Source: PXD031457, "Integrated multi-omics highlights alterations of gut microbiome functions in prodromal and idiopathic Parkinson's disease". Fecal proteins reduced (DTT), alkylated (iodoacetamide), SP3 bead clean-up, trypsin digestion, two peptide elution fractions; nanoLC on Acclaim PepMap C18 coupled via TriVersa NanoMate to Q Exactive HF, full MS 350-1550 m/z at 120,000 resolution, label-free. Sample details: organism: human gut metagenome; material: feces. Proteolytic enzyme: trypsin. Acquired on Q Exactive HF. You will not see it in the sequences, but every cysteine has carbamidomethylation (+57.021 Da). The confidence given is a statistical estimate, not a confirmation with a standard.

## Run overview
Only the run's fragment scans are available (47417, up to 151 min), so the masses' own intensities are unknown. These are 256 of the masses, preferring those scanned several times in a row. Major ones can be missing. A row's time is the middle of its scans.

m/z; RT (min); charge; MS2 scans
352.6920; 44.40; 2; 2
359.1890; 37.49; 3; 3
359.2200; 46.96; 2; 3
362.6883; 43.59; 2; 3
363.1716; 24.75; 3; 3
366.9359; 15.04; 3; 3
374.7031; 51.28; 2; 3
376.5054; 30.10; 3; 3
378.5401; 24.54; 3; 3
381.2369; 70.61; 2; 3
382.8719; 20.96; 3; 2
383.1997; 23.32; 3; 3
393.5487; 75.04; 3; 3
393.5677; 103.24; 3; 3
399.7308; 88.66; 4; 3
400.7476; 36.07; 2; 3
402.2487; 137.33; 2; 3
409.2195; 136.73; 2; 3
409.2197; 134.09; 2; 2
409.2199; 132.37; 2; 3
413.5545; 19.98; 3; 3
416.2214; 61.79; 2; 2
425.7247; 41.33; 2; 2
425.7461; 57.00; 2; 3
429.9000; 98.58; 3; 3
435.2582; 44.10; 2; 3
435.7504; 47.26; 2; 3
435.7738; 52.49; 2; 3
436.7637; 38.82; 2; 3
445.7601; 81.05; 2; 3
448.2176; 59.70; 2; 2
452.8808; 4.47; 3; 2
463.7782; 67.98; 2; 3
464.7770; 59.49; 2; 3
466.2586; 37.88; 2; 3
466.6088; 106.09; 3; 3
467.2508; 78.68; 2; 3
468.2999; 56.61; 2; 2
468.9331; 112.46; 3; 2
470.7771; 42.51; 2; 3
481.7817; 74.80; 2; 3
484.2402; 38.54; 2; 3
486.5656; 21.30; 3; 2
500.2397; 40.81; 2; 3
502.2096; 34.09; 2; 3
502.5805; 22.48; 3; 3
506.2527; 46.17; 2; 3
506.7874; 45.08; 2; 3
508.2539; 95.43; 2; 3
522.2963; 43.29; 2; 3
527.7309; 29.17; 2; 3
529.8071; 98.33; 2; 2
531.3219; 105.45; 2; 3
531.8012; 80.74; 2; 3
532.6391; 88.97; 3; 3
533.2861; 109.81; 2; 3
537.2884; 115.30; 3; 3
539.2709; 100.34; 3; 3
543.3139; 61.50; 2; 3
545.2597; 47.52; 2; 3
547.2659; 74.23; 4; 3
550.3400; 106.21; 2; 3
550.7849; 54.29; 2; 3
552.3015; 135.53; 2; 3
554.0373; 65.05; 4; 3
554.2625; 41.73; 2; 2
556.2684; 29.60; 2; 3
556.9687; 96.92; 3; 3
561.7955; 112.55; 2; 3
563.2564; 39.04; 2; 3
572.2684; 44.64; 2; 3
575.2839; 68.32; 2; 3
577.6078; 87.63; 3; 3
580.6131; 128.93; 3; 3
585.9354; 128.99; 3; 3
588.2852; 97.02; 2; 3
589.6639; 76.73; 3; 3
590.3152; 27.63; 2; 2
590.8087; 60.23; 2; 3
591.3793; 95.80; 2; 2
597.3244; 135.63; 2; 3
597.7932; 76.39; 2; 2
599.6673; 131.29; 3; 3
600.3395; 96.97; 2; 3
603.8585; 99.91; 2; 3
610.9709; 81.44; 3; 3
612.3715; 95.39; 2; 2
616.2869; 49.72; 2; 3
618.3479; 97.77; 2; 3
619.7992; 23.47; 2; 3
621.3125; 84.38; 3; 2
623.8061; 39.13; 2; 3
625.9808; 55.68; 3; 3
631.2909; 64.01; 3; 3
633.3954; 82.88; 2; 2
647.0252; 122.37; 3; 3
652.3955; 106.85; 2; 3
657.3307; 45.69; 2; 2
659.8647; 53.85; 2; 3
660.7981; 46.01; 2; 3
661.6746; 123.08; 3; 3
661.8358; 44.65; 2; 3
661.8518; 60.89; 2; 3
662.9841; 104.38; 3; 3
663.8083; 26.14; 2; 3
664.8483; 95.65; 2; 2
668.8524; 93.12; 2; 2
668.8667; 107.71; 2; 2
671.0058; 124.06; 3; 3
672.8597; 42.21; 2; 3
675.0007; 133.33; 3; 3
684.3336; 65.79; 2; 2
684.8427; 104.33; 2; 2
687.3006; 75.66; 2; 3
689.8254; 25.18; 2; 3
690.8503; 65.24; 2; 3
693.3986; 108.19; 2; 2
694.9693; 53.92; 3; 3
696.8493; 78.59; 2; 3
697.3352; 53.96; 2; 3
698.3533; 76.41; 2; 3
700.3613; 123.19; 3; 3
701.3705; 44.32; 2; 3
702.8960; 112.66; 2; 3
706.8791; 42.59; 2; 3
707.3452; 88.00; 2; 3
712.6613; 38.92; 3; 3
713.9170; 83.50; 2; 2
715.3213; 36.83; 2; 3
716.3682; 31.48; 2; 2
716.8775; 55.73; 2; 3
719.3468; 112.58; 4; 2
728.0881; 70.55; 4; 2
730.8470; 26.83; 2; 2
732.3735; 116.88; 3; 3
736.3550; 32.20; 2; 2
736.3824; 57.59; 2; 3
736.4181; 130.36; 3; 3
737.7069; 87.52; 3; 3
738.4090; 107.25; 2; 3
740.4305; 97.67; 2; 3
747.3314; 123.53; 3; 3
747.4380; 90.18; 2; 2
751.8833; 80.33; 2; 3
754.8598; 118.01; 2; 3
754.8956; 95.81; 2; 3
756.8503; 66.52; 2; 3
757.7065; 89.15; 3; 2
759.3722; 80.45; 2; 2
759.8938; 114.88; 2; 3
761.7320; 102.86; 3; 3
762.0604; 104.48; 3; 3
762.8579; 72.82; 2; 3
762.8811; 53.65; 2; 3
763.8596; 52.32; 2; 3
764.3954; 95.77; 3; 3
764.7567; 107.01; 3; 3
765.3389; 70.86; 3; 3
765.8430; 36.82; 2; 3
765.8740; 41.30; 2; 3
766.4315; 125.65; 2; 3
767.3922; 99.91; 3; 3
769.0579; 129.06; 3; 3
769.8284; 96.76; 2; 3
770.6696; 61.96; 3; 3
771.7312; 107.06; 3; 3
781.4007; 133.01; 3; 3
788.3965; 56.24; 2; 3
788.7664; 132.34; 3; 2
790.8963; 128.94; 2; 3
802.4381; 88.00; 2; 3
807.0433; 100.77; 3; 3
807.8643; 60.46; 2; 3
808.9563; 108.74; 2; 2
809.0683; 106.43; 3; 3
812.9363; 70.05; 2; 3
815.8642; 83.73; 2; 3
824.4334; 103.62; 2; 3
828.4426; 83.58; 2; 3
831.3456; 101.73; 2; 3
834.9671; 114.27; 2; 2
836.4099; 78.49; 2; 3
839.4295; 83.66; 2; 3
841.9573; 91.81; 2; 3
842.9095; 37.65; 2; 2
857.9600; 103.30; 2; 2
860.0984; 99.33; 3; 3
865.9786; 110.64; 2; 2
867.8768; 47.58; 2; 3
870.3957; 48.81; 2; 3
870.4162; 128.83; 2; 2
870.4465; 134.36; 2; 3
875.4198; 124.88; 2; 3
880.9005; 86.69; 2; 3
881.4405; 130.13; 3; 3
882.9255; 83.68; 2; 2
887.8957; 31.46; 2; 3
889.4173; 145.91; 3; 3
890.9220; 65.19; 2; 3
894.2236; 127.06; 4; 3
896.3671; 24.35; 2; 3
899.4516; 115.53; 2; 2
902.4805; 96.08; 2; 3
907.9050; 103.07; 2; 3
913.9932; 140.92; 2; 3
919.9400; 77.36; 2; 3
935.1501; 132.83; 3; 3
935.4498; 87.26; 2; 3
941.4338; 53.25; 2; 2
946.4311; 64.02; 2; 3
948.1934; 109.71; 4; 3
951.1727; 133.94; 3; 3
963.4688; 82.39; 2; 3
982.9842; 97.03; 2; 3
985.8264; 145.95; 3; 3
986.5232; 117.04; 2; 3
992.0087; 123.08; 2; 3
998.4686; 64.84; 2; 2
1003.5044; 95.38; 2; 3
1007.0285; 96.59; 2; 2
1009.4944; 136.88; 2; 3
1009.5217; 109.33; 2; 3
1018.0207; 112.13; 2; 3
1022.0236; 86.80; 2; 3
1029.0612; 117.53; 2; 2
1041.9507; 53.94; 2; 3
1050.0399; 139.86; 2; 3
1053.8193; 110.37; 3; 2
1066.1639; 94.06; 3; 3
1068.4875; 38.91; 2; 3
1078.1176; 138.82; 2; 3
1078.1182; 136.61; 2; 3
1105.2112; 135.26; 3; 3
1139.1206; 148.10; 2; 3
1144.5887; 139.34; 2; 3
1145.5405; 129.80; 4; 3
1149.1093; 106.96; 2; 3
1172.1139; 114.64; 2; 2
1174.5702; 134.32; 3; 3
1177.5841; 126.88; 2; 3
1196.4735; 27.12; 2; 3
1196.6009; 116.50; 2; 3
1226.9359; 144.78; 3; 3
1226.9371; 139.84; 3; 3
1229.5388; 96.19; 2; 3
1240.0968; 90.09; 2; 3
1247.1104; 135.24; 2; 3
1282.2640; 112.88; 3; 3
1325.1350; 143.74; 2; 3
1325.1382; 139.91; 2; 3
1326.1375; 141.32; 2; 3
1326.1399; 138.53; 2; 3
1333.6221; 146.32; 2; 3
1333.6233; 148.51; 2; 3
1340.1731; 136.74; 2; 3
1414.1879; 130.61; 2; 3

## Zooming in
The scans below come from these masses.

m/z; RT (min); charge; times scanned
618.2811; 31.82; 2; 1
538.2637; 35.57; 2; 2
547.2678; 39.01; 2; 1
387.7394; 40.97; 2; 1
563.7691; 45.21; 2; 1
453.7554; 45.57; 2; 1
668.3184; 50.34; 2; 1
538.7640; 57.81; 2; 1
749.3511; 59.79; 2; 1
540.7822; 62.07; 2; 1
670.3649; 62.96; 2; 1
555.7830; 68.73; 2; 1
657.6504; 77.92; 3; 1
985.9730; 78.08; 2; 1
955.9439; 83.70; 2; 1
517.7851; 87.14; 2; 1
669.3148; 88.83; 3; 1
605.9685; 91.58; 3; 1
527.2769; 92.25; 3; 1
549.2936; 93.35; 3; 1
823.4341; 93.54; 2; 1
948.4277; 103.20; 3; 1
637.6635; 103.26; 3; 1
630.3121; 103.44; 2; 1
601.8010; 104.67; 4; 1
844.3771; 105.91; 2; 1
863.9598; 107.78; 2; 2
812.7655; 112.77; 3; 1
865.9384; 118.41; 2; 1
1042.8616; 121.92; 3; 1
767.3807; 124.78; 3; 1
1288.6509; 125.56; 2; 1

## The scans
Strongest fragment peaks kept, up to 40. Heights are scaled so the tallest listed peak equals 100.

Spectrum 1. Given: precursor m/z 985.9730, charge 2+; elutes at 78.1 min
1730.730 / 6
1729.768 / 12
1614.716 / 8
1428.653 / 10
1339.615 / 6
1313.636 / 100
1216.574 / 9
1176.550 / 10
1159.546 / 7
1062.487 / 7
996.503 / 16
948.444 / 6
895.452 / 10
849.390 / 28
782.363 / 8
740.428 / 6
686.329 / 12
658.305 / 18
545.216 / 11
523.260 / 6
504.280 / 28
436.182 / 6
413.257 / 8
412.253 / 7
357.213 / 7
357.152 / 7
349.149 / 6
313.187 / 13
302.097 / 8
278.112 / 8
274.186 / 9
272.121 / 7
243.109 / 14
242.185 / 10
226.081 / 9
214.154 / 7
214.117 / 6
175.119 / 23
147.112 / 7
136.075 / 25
Interpreted peaks: y1 (175.119) | y4 (504.280) | y6 (782.363) | y7 (895.452) | y8 (996.503) | y9 (1159.546) | y10 (1216.574) | y11 (1313.636) | y12 (1428.653) | y14 (1614.716) | y15 (1729.768) | b2 (242.185) | b3 (357.213) | b6 (658.305) | int. DGE (302.097) | immonium Y (136.075)
Leading candidate: LKDGEDPGYTLYDLSER, probability 99%

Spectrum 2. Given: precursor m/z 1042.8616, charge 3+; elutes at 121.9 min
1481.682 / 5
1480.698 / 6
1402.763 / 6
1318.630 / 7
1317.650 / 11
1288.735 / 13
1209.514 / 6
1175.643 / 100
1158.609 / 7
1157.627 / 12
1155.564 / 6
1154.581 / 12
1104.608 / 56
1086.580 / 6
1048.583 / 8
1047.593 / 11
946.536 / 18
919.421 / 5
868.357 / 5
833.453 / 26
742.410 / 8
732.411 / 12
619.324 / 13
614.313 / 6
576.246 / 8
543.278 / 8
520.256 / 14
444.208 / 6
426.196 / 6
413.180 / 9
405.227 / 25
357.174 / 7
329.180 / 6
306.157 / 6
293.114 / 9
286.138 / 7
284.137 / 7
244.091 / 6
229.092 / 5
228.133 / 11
Interpreted peaks: y2 (306.157) | y3 (405.227) | y4 (520.256) | y5 (619.324) | y6 (732.411) | y7 (833.453) | y8 (946.536) | y9 (1047.593) | y10 (1104.608) | y11 (1175.643) | y12 (1288.735) | y13 (1402.763) | b3 (228.133) | b4 (357.174) | b5 (444.208) | b6 (543.278) | b7 (614.313) | b8 (742.410) | b11 (1154.581) | b12 (1317.650) | b13 (1480.698) | b16(2+) (919.421) | y10-H2O (1086.580) | y11-H2O (1157.627) | y11-NH3 (1158.609) | b5-H2O (426.196) | a4 (329.180) | int. NN (229.092) | int. EN (244.091) | int. PW (284.137) | int. VGE (286.138) | int. EY (293.114) | int. PWE (413.180) | int. PWEY (576.246)
Leading candidate: AVGESVAKPWEYYENNIAGTLTLVDVMR as its M+1 isotope, probability 99%

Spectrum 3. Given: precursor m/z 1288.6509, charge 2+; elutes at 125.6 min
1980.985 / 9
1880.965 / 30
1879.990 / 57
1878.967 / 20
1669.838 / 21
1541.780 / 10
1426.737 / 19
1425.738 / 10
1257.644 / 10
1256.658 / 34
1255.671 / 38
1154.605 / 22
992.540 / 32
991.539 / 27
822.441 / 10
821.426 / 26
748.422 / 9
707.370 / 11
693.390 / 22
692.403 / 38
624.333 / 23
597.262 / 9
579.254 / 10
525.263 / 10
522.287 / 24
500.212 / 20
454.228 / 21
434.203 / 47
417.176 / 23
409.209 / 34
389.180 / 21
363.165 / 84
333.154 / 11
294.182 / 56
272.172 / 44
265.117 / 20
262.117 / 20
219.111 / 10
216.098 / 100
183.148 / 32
Interpreted peaks: no assignments
Leading candidate: none found

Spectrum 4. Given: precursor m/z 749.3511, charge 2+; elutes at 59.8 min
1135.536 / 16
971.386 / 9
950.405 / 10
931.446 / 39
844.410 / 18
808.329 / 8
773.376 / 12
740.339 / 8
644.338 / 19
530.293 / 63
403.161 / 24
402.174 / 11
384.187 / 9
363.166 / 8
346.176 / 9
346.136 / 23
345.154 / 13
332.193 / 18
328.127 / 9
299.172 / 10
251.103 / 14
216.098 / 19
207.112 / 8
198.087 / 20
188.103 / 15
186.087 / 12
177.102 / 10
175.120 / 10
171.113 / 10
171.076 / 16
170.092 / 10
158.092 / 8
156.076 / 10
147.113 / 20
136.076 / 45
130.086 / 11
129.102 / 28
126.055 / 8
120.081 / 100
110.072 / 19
Interpreted peaks: y1 (147.113) | y3 (332.193) | y5 (530.293) | y6 (644.338) | y7 (773.376) | y8 (844.410) | y9 (931.446) | y11 (1135.536) | b2 (216.098) | b3 (363.166) | y1-H2O (129.102) | y1-NH3 (130.086) | b2-H2O (198.087) | b3-H2O (345.154) | b3-NH3 (346.136) | b4-H2O (402.174) | b4-NH3 (403.161) | b9-H2O (950.405) | a2 (188.103) | precursor-H2O(2+) (740.339) | int. GQ-CO (158.092) | int. GQ (186.087) | int. PTGQ (384.187) | immonium F (120.081)
Leading candidate: QSFGFSAENPTGQK, probability 99%

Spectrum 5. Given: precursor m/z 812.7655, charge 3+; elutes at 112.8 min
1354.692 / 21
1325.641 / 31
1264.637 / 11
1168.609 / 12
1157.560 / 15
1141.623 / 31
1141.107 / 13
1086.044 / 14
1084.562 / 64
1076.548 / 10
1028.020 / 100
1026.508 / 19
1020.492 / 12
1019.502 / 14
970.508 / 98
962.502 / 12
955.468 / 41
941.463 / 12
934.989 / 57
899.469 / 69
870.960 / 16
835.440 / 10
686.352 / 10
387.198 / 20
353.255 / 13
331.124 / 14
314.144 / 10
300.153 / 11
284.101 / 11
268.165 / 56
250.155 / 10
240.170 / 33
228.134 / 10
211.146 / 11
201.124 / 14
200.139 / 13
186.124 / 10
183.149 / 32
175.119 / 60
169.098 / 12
Interpreted peaks: y1 (175.119) | y3 (387.198) | y11(2+) (686.352) | y14(2+) (835.440) | y15(2+) (870.960) | y16(2+) (899.469) | y17(2+) (934.989) | y18(2+) (970.508) | y19(2+) (1028.020) | y20(2+) (1084.562) | y21(2+) (1141.107) | b3 (268.165) | y10-NH3 (1168.609) | y11-NH3 (1354.692) | y19-NH3(2+) (1019.502) | b3-H2O (250.155) | a3 (240.170) | int. PL-CO (183.149) | int. NI-CO (200.139) | int. VT (201.124) | int. PL (211.146) | int. NI (228.134) | int. LDA (300.153) | int. AGAN (314.144)
Leading candidate: GPLLDAAGANAIWNITNVTRPDR as its M+1 isotope, probability 99%

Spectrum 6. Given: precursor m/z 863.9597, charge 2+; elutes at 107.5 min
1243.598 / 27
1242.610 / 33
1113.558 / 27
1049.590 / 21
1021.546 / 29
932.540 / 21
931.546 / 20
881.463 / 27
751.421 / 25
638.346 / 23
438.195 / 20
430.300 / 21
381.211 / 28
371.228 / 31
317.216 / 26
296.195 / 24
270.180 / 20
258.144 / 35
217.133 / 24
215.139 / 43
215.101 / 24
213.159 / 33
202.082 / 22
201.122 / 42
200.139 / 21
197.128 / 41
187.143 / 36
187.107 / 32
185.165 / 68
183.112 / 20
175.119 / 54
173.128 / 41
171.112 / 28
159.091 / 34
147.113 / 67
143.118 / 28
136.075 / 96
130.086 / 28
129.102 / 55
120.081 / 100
Interpreted peaks: y1 (147.113) | y3 (317.216) | y4 (430.300) | y8 (881.463) | y10 (1113.558) | y11 (1242.610) | b2 (215.139) | b4 (371.228) | y1-H2O (129.102) | y1-NH3 (130.086) | b2-H2O (197.128) | b3-H2O (296.195) | a2 (187.143) | int. TVG (258.144) | int. VGI (270.180) | immonium Y (136.075)
Leading candidate: ITVGIETMNSSYLGIK as its M+1 isotope, probability 99%

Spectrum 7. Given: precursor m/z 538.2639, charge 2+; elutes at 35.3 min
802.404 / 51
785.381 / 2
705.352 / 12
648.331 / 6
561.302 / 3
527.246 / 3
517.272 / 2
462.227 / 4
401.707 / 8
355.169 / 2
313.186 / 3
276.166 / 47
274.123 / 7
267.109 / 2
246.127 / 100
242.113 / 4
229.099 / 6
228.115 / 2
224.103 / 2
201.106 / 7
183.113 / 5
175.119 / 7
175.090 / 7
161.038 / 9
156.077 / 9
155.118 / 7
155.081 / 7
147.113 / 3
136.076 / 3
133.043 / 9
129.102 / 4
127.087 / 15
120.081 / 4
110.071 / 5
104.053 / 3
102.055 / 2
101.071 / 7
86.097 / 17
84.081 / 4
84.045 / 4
Interpreted peaks: y1 (175.119) | y2 (276.166) | y4 (462.227) | y5 (561.302) | y6 (648.331) | y7 (705.352) | y8 (802.404) | y8(2+) (401.707) | b2 (274.123) | y8-NH3 (785.381) | a1 (133.043) | a2 (246.127) | int. PG-CO (127.087) | int. PG (155.081) | int. PGS-H2O (224.103) | int. PGS (242.113) | int. PGSVAD (527.246) | immonium L/I (86.097)
Leading candidate: CIPGSVADTR, probability 99%

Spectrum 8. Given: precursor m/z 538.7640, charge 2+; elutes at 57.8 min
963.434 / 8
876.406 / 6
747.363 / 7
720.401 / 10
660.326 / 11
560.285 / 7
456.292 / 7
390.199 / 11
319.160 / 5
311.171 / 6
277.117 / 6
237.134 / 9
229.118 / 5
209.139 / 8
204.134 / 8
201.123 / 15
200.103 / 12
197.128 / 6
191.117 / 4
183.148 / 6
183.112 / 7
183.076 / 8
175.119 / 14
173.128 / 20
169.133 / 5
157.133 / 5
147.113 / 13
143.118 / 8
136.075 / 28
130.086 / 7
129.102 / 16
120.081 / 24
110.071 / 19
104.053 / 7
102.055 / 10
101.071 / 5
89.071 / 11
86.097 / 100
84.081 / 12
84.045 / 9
Interpreted peaks: y1 (175.119) | y5 (660.326) | y6 (747.363) | y7 (876.406) | y8 (963.434) | b2 (201.123) | b2-H2O (183.112) | a2 (173.128) | immonium E-H2O (84.045) | immonium L/I (86.097) | immonium E (102.055) | immonium M (104.053)
Leading candidate: ISESPAWMR, probability 99%

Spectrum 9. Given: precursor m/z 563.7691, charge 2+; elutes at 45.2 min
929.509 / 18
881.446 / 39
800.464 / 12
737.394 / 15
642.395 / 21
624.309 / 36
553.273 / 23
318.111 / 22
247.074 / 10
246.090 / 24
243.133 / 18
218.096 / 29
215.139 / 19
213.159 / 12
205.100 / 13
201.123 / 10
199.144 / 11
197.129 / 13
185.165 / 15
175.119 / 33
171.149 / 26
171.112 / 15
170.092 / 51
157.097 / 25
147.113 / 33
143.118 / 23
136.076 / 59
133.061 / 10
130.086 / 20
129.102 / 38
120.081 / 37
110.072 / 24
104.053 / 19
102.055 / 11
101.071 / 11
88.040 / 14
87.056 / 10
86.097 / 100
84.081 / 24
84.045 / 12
Interpreted peaks: y1 (175.119) | y5 (553.273) | y6 (624.309) | y7 (737.394) | y9 (881.446) | b2 (246.090) | a1 (87.056) | a2 (218.096) | int. SI (201.123) | immonium L/I (86.097) | immonium M (104.053) | immonium Y (136.076)
Leading candidate: NMGSIAGGYTR, probability 99%

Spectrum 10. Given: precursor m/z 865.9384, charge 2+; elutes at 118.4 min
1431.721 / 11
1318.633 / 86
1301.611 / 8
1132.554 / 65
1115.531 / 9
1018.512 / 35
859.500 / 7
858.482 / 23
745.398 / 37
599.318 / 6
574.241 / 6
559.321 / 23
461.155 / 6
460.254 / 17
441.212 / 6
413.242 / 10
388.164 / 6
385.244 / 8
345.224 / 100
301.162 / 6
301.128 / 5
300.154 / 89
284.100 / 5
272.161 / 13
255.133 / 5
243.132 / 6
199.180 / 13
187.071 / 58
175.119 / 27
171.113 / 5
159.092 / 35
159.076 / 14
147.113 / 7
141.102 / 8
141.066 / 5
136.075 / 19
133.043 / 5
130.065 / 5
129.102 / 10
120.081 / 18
Interpreted peaks: y1 (175.119) | y3 (345.224) | y4 (460.254) | y5 (559.321) | y6 (745.398) | y7 (858.482) | y8 (1018.512) | y9 (1132.554) | y10 (1318.633) | y11 (1431.721) | b2 (187.071) | b3 (300.154) | b4 (413.242) | b5 (599.318) | y9-NH3 (1115.531) | y10-NH3 (1301.611) | a2 (159.076) | a3 (272.161) | a4 (385.244) | int. GL (171.113) | int. EL (243.132) | int. WN (301.128) | int. NCL (388.164) | int. IWNC (574.241) | immonium C(cam) (133.043) | immonium W (159.092)
Leading candidate: GELIWNCLWVDGLR, probability 99%

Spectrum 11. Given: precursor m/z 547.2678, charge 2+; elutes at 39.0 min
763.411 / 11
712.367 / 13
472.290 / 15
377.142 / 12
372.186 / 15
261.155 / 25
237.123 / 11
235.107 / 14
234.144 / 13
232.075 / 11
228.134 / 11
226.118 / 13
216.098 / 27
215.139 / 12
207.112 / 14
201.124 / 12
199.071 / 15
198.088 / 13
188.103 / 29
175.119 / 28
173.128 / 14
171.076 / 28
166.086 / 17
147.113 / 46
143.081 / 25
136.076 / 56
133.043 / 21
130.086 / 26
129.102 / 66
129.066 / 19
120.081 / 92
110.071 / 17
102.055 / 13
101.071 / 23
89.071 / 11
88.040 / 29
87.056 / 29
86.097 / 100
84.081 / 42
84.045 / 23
Interpreted peaks: y1 (147.113) | y2 (261.155) | y6 (763.411) | b2 (216.098) | y1-H2O (129.102) | y1-NH3 (130.086) | y3-NH3 (372.186) | b2-H2O (198.088) | b2-NH3 (199.071) | a1 (87.056) | a2 (188.103) | int. NL (228.134) | immonium Q-NH3 (84.045) | immonium K-NH3 (84.081) | immonium L/I (86.097) | immonium D (88.040) | immonium Q (101.071) | immonium F (120.081)
Leading candidate: NTDFNLQNK, probability 99%

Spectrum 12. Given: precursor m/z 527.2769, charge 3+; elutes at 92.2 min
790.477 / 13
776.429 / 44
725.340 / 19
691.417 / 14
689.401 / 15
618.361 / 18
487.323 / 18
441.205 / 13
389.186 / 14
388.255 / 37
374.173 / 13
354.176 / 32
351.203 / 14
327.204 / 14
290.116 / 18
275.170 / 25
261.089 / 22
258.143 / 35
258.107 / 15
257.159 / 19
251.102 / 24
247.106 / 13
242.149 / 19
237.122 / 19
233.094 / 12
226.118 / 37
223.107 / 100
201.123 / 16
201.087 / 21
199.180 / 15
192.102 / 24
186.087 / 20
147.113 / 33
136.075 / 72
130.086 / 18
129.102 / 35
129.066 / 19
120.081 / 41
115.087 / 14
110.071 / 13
Interpreted peaks: y1 (147.113) | y2 (275.170) | y3 (388.255) | y4 (487.323) | y5 (618.361) | y6 (689.401) | y7 (776.429) | b2 (251.102) | y1-H2O (129.102) | y1-NH3 (130.086) | y2-H2O (257.159) | y2-NH3 (258.143) | b2-H2O (233.094) | a2 (223.107) | int. IS (201.123) | int. PQ (226.118) | int. QI (242.149) | int. SAM (290.116) | int. PQQ (354.176) | int. SAMV (389.186) | int. SPQQ (441.205) | immonium Y (136.075)
Leading candidate: SYSPQQISAMVLQK, probability 99%

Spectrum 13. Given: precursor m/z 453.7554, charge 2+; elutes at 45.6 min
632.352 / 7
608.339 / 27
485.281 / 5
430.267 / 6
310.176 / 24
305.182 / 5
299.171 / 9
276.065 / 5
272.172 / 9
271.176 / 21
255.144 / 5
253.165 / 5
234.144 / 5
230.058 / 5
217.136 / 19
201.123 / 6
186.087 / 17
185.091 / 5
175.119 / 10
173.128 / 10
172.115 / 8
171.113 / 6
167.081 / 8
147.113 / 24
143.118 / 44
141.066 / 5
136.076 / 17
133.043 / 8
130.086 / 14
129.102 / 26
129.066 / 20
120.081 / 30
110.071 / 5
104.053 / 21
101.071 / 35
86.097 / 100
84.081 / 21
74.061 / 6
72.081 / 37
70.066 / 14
Interpreted peaks: y1 (147.113) | y2 (310.176) | y6 (608.339) | b2 (129.066) | b3 (186.087) | b4 (299.171) | y1-H2O (129.102) | y1-NH3 (130.086) | a2 (101.071) | a4 (271.176) | int. GI-CO (143.118) | int. GI (171.113) | immonium K-NH3 (84.081) | immonium L/I (86.097) | immonium Y (136.076)
Leading candidate: GAGIGAGIYK, probability 99%

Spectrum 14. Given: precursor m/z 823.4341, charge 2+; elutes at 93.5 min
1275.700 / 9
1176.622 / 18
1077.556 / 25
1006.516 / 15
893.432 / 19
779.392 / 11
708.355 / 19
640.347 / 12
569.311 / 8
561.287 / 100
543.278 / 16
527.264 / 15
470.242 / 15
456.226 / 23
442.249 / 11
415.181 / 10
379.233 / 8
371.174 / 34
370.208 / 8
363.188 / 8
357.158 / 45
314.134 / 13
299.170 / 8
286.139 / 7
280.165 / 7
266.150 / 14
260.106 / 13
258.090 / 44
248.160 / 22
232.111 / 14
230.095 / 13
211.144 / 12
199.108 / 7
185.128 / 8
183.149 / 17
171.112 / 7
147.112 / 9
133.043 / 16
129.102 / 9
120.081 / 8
Interpreted peaks: y1 (147.112) | y2 (248.160) | y3 (363.188) | y5 (561.287) | y6 (708.355) | y7 (779.392) | y8 (893.432) | y9 (1006.516) | y10 (1077.556) | y11 (1176.622) | y12 (1275.700) | b2 (211.144) | b3 (371.174) | b4 (470.242) | b5 (569.311) | b6 (640.347) | y1-H2O (129.102) | y5-H2O (543.278) | a2 (183.149) | a4 (442.249) | int. VA (171.112) | int. AI (185.128) | int. PT (199.108) | int. PC-CO (230.095) | int. CV-CO (232.111) | int. PC (258.090) | int. CV (260.106) | int. AIN (299.170) | int. PTD (314.134) | int. PCV (357.158) | int. AINA (370.208) | int. PTDT (415.181) | int. PCVV (456.226) | int. PCVVA (527.264) | immonium F (120.081) | immonium C(cam) (133.043)
Leading candidate: LPCVVAINAFPTDTK, probability 99%

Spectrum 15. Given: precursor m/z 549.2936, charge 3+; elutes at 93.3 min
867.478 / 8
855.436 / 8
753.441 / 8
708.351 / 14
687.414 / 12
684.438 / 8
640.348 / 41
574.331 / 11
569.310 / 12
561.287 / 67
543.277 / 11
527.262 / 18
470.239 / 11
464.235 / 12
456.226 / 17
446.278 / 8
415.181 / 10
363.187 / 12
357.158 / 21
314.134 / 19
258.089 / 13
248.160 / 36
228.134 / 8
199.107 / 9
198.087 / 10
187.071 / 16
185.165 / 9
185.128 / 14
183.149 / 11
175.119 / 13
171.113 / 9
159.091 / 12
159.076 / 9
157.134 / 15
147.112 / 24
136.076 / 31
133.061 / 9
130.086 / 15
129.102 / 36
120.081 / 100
Same neutral mass as scan 14, in a different charge state and at about the same time. Recurring here: that scan's b4, b5, b6, y1, y2, y3, y5 and y6.
Interpreted peaks: y1 (147.112) | y2 (248.160) | y3 (363.187) | y4 (464.235) | y5 (561.287) | y6 (708.351) | b4 (470.239) | b5 (569.310) | b6 (640.348) | b8 (867.478) | y1-H2O (129.102) | y1-NH3 (130.086) | y5-H2O (543.277) | a2 (183.149) | int. AI-CO (157.134) | int. VA (171.113) | int. AI (185.128) | int. PT (199.107) | int. IN (228.134) | int. PC (258.089) | int. PTD (314.134) | int. PCV (357.158) | int. PTDT (415.181) | int. PCVV (456.226) | int. PCVVA (527.262) | immonium F (120.081)
Leading candidate: LPCVVAINAFPTDTK, probability 99%

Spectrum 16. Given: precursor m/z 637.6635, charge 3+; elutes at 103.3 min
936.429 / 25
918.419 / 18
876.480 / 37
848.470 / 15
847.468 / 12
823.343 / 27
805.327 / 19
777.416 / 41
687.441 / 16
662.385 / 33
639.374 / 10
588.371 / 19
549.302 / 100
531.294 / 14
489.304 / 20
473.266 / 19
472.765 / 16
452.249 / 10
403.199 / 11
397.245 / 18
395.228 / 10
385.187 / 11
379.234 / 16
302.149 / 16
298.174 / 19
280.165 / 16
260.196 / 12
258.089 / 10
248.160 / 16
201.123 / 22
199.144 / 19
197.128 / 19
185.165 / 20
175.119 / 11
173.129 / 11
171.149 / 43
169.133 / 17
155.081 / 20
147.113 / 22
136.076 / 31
Interpreted peaks: y1 (147.113) | y2 (248.160) | y3 (395.228) | y4 (452.249) | y5 (549.302) | y6 (662.385) | y7 (777.416) | y8 (876.480) | b7 (823.343) | b8 (936.429) | y5-H2O (531.294) | b7-H2O (805.327) | b8-H2O (918.419) | int. PG (155.081) | int. VV-CO (171.149) | int. VV (199.144) | int. PGF (302.149) | int. PGFT (403.199) | immonium Y (136.076)
Leading candidate: ETDKGYELVVDLPGFTK, probability 99%

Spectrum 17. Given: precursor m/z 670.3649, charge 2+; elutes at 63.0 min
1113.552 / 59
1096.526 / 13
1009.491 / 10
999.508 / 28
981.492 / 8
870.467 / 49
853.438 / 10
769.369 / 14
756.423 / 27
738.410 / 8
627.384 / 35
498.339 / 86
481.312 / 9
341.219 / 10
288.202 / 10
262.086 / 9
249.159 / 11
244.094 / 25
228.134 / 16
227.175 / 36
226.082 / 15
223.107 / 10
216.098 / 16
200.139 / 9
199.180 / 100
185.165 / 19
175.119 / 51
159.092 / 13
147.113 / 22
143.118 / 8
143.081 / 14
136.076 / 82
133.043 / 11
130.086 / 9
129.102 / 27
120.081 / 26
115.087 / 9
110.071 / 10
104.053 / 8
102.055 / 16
Interpreted peaks: y1 (175.119) | y2 (288.202) | y4 (498.339) | y5 (627.384) | y6 (756.423) | y7 (870.467) | y8 (999.508) | y9 (1113.552) | b2 (227.175) | b3 (341.219) | y4-NH3 (481.312) | y6-H2O (738.410) | y7-NH3 (853.438) | y8-H2O (981.492) | y9-NH3 (1096.526) | a2 (199.180) | int. LN-CO (200.139) | int. NE-CO (216.098) | int. NE-H2O (226.082) | int. LN (228.134) | int. NE (244.094) | immonium E (102.055)
Leading candidate: LLNENEEPIIR, probability 99%

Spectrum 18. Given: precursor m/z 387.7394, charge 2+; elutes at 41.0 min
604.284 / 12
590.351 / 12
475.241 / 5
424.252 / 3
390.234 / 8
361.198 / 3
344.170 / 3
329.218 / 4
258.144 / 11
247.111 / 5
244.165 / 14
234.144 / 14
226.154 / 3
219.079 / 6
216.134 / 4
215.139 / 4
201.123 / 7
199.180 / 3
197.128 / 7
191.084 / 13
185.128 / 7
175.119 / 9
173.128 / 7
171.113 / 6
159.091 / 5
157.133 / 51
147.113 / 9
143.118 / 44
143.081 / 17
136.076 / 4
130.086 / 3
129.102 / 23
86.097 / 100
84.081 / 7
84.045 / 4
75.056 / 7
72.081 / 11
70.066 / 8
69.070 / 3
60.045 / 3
Interpreted peaks: y1 (147.113) | y2 (234.144) | y4 (390.234) | y6 (590.351) | b2 (185.128) | y1-H2O (129.102) | y1-NH3 (130.086) | y2-H2O (216.134) | b5-H2O (424.252) | a2 (157.133) | a3 (244.165) | int. LG-CO (143.118) | int. LG (171.113) | int. IS-CO (173.128) | int. IS (201.123) | int. SLG (258.144) | immonium S (60.045) | immonium V (72.081) | immonium K-NH3 (84.081) | immonium L/I (86.097)
Leading candidate: AISLGVSK, probability 95%

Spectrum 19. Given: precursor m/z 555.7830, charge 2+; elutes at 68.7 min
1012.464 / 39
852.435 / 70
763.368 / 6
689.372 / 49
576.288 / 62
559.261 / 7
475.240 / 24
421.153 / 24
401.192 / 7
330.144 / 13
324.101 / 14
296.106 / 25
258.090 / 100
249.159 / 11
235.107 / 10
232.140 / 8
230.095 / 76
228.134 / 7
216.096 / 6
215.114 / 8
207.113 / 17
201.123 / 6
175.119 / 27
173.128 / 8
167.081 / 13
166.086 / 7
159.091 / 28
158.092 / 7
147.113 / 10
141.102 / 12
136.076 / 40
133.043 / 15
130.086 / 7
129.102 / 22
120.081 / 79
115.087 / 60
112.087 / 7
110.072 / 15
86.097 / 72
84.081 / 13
Interpreted peaks: y1 (147.113) | y6 (763.368) | b2 (235.107) | y1-H2O (129.102) | y1-NH3 (130.086) | a2 (207.113) | immonium K-NH3 (84.081) | immonium L/I (86.097) | immonium F (120.081) | immonium W (159.091)
Leading candidate: FSLNTWQSK, probability 90%

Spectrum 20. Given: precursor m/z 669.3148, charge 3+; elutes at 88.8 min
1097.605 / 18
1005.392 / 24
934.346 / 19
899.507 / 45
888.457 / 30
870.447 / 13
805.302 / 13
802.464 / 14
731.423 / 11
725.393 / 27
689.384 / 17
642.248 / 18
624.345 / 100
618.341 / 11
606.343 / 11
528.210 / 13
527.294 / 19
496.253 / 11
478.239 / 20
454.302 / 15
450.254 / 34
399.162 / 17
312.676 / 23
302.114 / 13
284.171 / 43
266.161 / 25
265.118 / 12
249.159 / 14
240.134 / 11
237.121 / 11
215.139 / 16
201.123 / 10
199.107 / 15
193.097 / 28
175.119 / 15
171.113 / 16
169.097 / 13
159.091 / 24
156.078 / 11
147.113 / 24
Interpreted peaks: y1 (147.113) | y2 (284.171) | y5 (527.294) | y6 (624.345) | y6(2+) (312.676) | y7 (725.393) | y8 (888.457) | b5 (642.248) | b6 (805.302) | b7 (934.346) | b8 (1005.392) | y2-H2O (266.161) | y6-H2O (606.343) | y8-H2O (870.447) | int. TP-CO (171.113) | int. TP (199.107) | int. YT-CO (237.121) | int. YT (265.118) | int. WD (302.114) | int. PWD (399.162) | int. PGSVH (478.239) | int. PWDE (528.210) | immonium W (159.091)
Leading candidate: NPWDEYEAIYTPGSVHK, probability 99%

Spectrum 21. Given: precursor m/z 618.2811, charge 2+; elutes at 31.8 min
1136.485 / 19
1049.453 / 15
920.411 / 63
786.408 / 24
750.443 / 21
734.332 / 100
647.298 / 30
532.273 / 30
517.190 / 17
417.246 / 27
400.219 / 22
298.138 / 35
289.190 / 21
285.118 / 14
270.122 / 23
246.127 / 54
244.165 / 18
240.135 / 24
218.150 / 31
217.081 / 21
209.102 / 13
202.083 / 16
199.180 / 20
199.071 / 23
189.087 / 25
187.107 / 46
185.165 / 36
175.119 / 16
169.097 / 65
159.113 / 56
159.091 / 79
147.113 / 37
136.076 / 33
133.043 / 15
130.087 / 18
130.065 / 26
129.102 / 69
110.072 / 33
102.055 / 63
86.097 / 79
Interpreted peaks: y1 (147.113) | y2 (218.150) | y3 (289.190) | y4 (417.246) | y5 (532.273) | y6 (647.298) | y7 (734.332) | y8 (920.411) | y9 (1049.453) | y10 (1136.485) | b2 (187.107) | y1-H2O (129.102) | y1-NH3 (130.087) | y4-NH3 (400.219) | b2-H2O (169.097) | b3-H2O (298.138) | a2 (159.113) | int. SE-CO (189.087) | int. SE-H2O (199.071) | int. SE (217.081) | immonium E (102.055) | immonium W (159.091)
Leading candidate: VSEWSDDQAAK, probability 99%

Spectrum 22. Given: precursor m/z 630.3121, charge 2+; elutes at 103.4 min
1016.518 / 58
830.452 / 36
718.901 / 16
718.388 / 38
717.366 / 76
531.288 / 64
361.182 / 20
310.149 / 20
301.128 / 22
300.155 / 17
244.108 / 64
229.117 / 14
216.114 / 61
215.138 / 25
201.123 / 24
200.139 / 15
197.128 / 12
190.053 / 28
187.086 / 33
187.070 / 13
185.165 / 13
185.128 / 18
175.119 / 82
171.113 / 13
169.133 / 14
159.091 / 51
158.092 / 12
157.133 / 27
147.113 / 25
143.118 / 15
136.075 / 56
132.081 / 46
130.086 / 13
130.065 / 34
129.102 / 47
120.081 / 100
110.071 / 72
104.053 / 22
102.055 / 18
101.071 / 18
Interpreted peaks: y1 (175.119) | y3 (361.182) | y5 (531.288) | y6 (717.366) | y7 (830.452) | y9 (1016.518) | b2 (244.108) | b3 (301.128) | y1-NH3 (158.092) | a2 (216.114) | int. GI-CO (143.118) | int. IA-CO (157.133) | int. GI (171.113) | int. IA (185.128) | int. GE (187.070) | int. GEL (300.155) | immonium E (102.055) | immonium W (159.091)
Leading candidate: GWGELWGIADR, probability 99%

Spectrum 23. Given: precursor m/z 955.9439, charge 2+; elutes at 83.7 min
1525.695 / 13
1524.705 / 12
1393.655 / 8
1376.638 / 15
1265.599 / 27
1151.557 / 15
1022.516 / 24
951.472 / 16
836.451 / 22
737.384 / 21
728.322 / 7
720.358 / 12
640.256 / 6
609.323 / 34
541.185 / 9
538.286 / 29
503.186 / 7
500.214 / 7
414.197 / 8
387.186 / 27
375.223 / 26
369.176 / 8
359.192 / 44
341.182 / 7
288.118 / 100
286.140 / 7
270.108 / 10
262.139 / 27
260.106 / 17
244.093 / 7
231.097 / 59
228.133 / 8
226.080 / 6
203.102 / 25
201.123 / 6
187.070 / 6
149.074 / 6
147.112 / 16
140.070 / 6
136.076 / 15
Interpreted peaks: y1 (147.112) | y2 (262.139) | y3 (375.223) | y4 (538.286) | y5 (609.323) | y6 (737.384) | y7 (836.451) | y8 (951.472) | y9 (1022.516) | y10 (1151.557) | y11 (1265.599) | y12 (1393.655) | y13 (1524.705) | b2 (231.097) | b3 (288.118) | b4 (387.186) | y6-NH3 (720.358) | y12-NH3 (1376.638) | b3-H2O (270.108) | b4-H2O (369.176) | b5-H2O (500.214) | a2 (203.102) | a4 (359.192) | int. EG (187.070) | int. NE-H2O (226.080) | int. VQ (228.133) | int. NE (244.093) | int. MQ (260.106) | int. EGV (286.140) | int. ADVQ (414.197) | immonium Y (136.076)
Leading candidate: TEGVMQNEADVQAYLDK, probability 99%

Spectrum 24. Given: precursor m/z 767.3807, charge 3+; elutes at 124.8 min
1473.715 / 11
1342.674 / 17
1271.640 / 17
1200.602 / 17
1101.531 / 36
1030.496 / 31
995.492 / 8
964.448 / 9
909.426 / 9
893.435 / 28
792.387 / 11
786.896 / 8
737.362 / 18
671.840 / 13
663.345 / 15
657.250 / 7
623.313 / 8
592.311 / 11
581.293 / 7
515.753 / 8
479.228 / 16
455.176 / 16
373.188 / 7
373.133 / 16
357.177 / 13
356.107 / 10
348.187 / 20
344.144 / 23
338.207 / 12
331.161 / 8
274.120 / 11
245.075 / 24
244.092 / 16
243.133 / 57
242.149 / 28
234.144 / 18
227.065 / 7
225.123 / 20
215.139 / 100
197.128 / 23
Interpreted peaks: y2 (234.144) | y3 (348.187) | y4 (479.228) | y5 (592.311) | y6 (663.345) | y7 (792.387) | y8 (893.435) | y9 (1030.496) | y9(2+) (515.753) | y10 (1101.531) | y11 (1200.602) | y12 (1271.640) | y13 (1342.674) | y13(2+) (671.840) | y14 (1473.715) | y14(2+) (737.362) | y15(2+) (786.896) | b2 (243.133) | y3-NH3 (331.161) | y18-NH3(2+) (964.448) | b2-H2O (225.123) | b3-H2O (338.207) | b5-H2O (581.293) | a2 (215.139) | int. DE-H2O (227.065) | int. LQ (242.149) | int. QD (244.092) | int. DE (245.075) | int. MAA (274.120) | int. DEV (344.144) | int. LQD (357.177) | int. QDE (373.133) | int. VMAA (373.188)
Leading candidate: ELLQDEVMAAVAHTEALMNSK, probability 99%

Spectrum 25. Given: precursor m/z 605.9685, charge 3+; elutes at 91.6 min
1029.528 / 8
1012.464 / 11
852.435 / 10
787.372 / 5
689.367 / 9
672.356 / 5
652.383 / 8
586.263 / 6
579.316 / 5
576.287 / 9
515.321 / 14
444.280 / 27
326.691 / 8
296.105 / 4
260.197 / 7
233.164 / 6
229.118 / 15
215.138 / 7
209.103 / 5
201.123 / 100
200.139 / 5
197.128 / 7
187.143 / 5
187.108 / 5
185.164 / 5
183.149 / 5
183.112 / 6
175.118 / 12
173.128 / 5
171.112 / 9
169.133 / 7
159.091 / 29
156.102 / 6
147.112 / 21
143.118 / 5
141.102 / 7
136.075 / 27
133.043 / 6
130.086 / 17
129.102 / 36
Interpreted peaks: y1 (147.112) | y2 (260.197) | y4 (444.280) | y5 (515.321) | y6 (652.383) | y6(2+) (326.691) | y9 (1029.528) | y10(2+) (579.316) | y11(2+) (672.356) | b2 (229.118) | b6 (787.372) | y1-H2O (129.102) | y1-NH3 (130.086) | a2 (201.123) | int. HA (209.103) | immonium Y (136.075) | immonium W (159.091)
Leading candidate: DIEDWKDYVHAPSLK, probability 99%

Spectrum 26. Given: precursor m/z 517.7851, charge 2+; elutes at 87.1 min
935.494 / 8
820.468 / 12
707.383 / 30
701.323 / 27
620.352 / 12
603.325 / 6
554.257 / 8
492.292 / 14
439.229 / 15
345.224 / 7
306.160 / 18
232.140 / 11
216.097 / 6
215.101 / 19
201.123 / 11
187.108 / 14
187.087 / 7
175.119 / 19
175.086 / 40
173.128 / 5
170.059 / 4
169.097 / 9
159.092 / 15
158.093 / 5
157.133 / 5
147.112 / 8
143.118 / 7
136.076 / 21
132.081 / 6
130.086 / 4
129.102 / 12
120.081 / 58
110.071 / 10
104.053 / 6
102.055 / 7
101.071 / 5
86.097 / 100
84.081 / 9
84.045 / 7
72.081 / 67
Interpreted peaks: y1 (175.119) | y2 (232.140) | y3 (345.224) | y4 (492.292) | y5 (620.352) | y6 (707.383) | y7 (820.468) | y8 (935.494) | b2 (215.101) | y1-NH3 (158.093) | y5-NH3 (603.325) | a2 (187.108) | int. LS-CO (173.128) | int. LS (201.123) | int. SQ (216.097) | immonium V (72.081) | immonium Q-NH3 (84.045) | immonium L/I (86.097) | immonium Q (101.071) | immonium F (120.081)
Leading candidate: VDLSQFIGR, probability 99%

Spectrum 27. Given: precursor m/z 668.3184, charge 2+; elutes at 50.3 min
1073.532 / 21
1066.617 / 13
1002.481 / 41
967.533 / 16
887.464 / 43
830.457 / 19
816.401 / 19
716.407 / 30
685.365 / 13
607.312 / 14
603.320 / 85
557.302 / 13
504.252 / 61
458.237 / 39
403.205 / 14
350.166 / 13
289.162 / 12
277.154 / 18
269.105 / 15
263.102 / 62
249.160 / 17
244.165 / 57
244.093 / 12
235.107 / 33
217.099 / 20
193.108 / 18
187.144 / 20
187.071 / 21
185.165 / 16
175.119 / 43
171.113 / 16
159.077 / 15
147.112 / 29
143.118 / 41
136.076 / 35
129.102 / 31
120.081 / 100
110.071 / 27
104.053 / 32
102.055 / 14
Interpreted peaks: y1 (175.119) | y3 (289.162) | y4 (403.205) | y5 (504.252) | y6 (603.320) | y7 (716.407) | y9 (887.464) | y11 (1073.532) | b2 (263.102) | a2 (235.107) | int. DA-CO (159.077) | int. DA (187.071) | int. ADG (244.093) | immonium F (120.081)
Leading candidate: FDADGNIVTNGGR, probability 99%

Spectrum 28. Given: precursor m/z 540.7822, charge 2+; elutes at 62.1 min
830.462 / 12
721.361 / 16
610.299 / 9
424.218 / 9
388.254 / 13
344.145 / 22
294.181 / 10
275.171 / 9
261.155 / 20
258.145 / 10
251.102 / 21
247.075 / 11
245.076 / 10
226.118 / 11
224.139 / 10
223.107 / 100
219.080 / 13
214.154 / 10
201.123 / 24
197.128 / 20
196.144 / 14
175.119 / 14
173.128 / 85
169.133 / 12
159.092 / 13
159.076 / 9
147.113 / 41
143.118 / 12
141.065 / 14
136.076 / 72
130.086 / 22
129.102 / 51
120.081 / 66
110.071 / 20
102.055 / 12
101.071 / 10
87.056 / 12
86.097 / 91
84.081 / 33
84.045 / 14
Interpreted peaks: y1 (147.113) | y2 (275.171) | y3 (388.254) | y7 (830.462) | b2 (251.102) | y1-H2O (129.102) | y1-NH3 (130.086) | y2-NH3 (258.145) | a2 (223.107) | int. DE (245.076) | int. VDE (344.145) | immonium E-H2O (84.045) | immonium K-NH3 (84.081) | immonium L/I (86.097) | immonium Q (101.071) | immonium E (102.055) | immonium Y (136.076)
Leading candidate: SYVDEVLQK, probability 98%

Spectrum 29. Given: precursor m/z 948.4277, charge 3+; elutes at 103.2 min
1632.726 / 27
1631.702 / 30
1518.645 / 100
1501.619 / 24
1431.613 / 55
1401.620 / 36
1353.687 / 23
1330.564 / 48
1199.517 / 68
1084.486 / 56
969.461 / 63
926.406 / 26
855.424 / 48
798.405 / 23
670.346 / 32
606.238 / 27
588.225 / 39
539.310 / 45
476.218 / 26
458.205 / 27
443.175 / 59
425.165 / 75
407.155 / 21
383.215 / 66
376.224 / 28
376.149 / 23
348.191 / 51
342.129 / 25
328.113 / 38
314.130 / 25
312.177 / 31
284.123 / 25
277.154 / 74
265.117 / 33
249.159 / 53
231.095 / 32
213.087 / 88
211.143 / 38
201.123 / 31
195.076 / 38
Interpreted peaks: y2 (312.177) | y3 (383.215) | y5 (539.310) | y6 (670.346) | y7 (798.405) | y8 (855.424) | y9 (969.461) | y10 (1084.486) | y11 (1199.517) | y12 (1330.564) | y13 (1431.613) | y14 (1518.645) | y15 (1631.702) | b2 (231.095) | y14-NH3 (1501.619) | b2-H2O (213.087) | b3-H2O (342.129) | b4-H2O (443.175) | b5-H2O (606.238) | int. LS (201.123) | int. YL-CO (249.159) | int. TY (265.117) | int. YL (277.154)
Leading candidate: ETETYLLSGSMLSTMDDNGQMGVAHR, probability 99%

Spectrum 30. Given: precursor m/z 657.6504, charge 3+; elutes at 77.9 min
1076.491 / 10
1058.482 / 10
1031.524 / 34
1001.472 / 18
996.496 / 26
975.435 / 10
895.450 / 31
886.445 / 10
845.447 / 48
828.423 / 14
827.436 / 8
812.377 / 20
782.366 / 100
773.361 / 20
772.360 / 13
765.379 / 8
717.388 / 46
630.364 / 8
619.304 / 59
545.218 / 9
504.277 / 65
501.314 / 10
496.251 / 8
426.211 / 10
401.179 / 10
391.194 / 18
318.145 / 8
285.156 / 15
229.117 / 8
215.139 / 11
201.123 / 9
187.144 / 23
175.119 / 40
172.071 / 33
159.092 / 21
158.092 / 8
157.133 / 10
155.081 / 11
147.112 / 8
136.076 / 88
Same neutral mass as scan 1, at another charge and at about the same time. Recurring here: scan 1's y1, y4, y6, y7 and y8.
Interpreted peaks: y1 (175.119) | y3 (391.194) | y4 (504.277) | y5 (619.304) | y6 (782.366) | y7 (895.450) | y8 (996.496) | b8 (812.377) | b9 (975.435) | b10 (1076.491) | y1-NH3 (158.092) | b10-H2O (1058.482) | int. PG (155.081) | int. TL-CO (187.144) | int. LS (201.123) | int. TL (215.139) | int. DL (229.117) | int. PGY (318.145) | immonium Y (136.076)
Leading candidate: LKDGEDPGYTLYDLSER, probability 99%

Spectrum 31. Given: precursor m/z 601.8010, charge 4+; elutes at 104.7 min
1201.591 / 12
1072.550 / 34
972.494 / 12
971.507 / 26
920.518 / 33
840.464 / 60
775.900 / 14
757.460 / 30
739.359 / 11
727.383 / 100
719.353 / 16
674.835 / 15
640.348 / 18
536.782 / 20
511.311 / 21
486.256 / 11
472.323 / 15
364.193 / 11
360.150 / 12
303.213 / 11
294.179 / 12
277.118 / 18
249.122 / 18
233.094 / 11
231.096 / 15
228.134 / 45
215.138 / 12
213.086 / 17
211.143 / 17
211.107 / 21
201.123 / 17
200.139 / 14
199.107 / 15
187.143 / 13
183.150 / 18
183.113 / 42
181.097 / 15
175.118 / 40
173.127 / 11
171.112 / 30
Interpreted peaks: y1 (175.118) | y2 (303.213) | y4 (511.311) | y5 (640.348) | y6 (727.383) | y6(2+) (364.193) | y7 (840.464) | y8 (971.507) | y8(2+) (486.256) | y9 (1072.550) | y9(2+) (536.782) | y10 (1201.591) | y11(2+) (674.835) | y12(2+) (739.359) | b2 (228.134) | b2-NH3 (211.107) | a2 (200.139) | int. LG (171.112) | int. IS-CO (173.127) | int. PT-H2O (181.097) | int. IS-H2O (183.113) | int. TL-CO (187.143) | int. PT (199.107) | int. IS (201.123) | int. TE-H2O (213.086) | int. TL (215.138) | int. TE (231.096) | int. TM (233.094) | int. EF-CO (249.122) | int. EF (277.118)
Leading candidate: LNPTLGTTEEFETMISEAHKR, probability 99%

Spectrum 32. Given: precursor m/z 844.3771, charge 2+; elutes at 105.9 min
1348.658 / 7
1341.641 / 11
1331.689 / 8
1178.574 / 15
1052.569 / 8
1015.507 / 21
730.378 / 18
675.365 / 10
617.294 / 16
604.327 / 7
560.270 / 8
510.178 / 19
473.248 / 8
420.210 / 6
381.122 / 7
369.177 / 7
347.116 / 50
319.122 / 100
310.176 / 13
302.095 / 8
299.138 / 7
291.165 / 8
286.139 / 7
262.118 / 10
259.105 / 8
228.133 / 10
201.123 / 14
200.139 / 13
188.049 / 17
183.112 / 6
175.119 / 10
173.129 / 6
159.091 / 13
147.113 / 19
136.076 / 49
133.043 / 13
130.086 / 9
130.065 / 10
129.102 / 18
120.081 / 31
Interpreted peaks: y1 (147.113) | y2 (310.176) | y4 (560.270) | y5 (617.294) | y6 (730.378) | y9 (1015.507) | y10 (1178.574) | y11 (1341.641) | b2 (347.116) | b3 (510.178) | y1-H2O (129.102) | y1-NH3 (130.086) | a1 (133.043) | a2 (319.122) | int. GLD (286.139) | immonium Y (136.076) | immonium W (159.091)
Leading candidate: CWYYGLDLGSYYK, probability 99%

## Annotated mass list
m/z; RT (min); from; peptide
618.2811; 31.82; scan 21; VSEWSDDQAAK
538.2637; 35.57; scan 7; CIPGSVADTR
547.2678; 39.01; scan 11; NTDFNLQNK
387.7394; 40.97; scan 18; AISLGVSK
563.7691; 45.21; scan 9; NMGSIAGGYTR
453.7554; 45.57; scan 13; GAGIGAGIYK
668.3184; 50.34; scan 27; FDADGNIVTNGGR
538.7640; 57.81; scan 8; ISESPAWMR
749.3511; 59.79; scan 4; QSFGFSAENPTGQK
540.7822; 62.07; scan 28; SYVDEVLQK
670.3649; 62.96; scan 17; LLNENEEPIIR
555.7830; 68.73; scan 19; FSLNTWQSK
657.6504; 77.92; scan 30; LKDGEDPGYTLYDLSER
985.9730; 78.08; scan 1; LKDGEDPGYTLYDLSER
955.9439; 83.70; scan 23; TEGVMQNEADVQAYLDK
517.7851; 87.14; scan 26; VDLSQFIGR
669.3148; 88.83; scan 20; NPWDEYEAIYTPGSVHK
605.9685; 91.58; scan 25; DIEDWKDYVHAPSLK
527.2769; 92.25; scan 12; SYSPQQISAMVLQK
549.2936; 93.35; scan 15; LPCVVAINAFPTDTK
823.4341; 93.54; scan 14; LPCVVAINAFPTDTK
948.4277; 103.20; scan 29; ETETYLLSGSMLSTMDDNGQMGVAHR
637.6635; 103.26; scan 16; ETDKGYELVVDLPGFTK
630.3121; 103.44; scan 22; GWGELWGIADR
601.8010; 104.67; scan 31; LNPTLGTTEEFETMISEAHKR
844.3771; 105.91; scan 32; CWYYGLDLGSYYK
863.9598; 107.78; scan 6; ITVGIETMNSSYLGIK as its M+1 isotope
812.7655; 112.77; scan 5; GPLLDAAGANAIWNITNVTRPDR as its M+1 isotope
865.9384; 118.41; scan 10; GELIWNCLWVDGLR
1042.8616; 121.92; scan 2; AVGESVAKPWEYYENNIAGTLTLVDVMR as its M+1 isotope
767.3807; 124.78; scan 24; ELLQDEVMAAVAHTEALMNSK
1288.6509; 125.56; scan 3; no label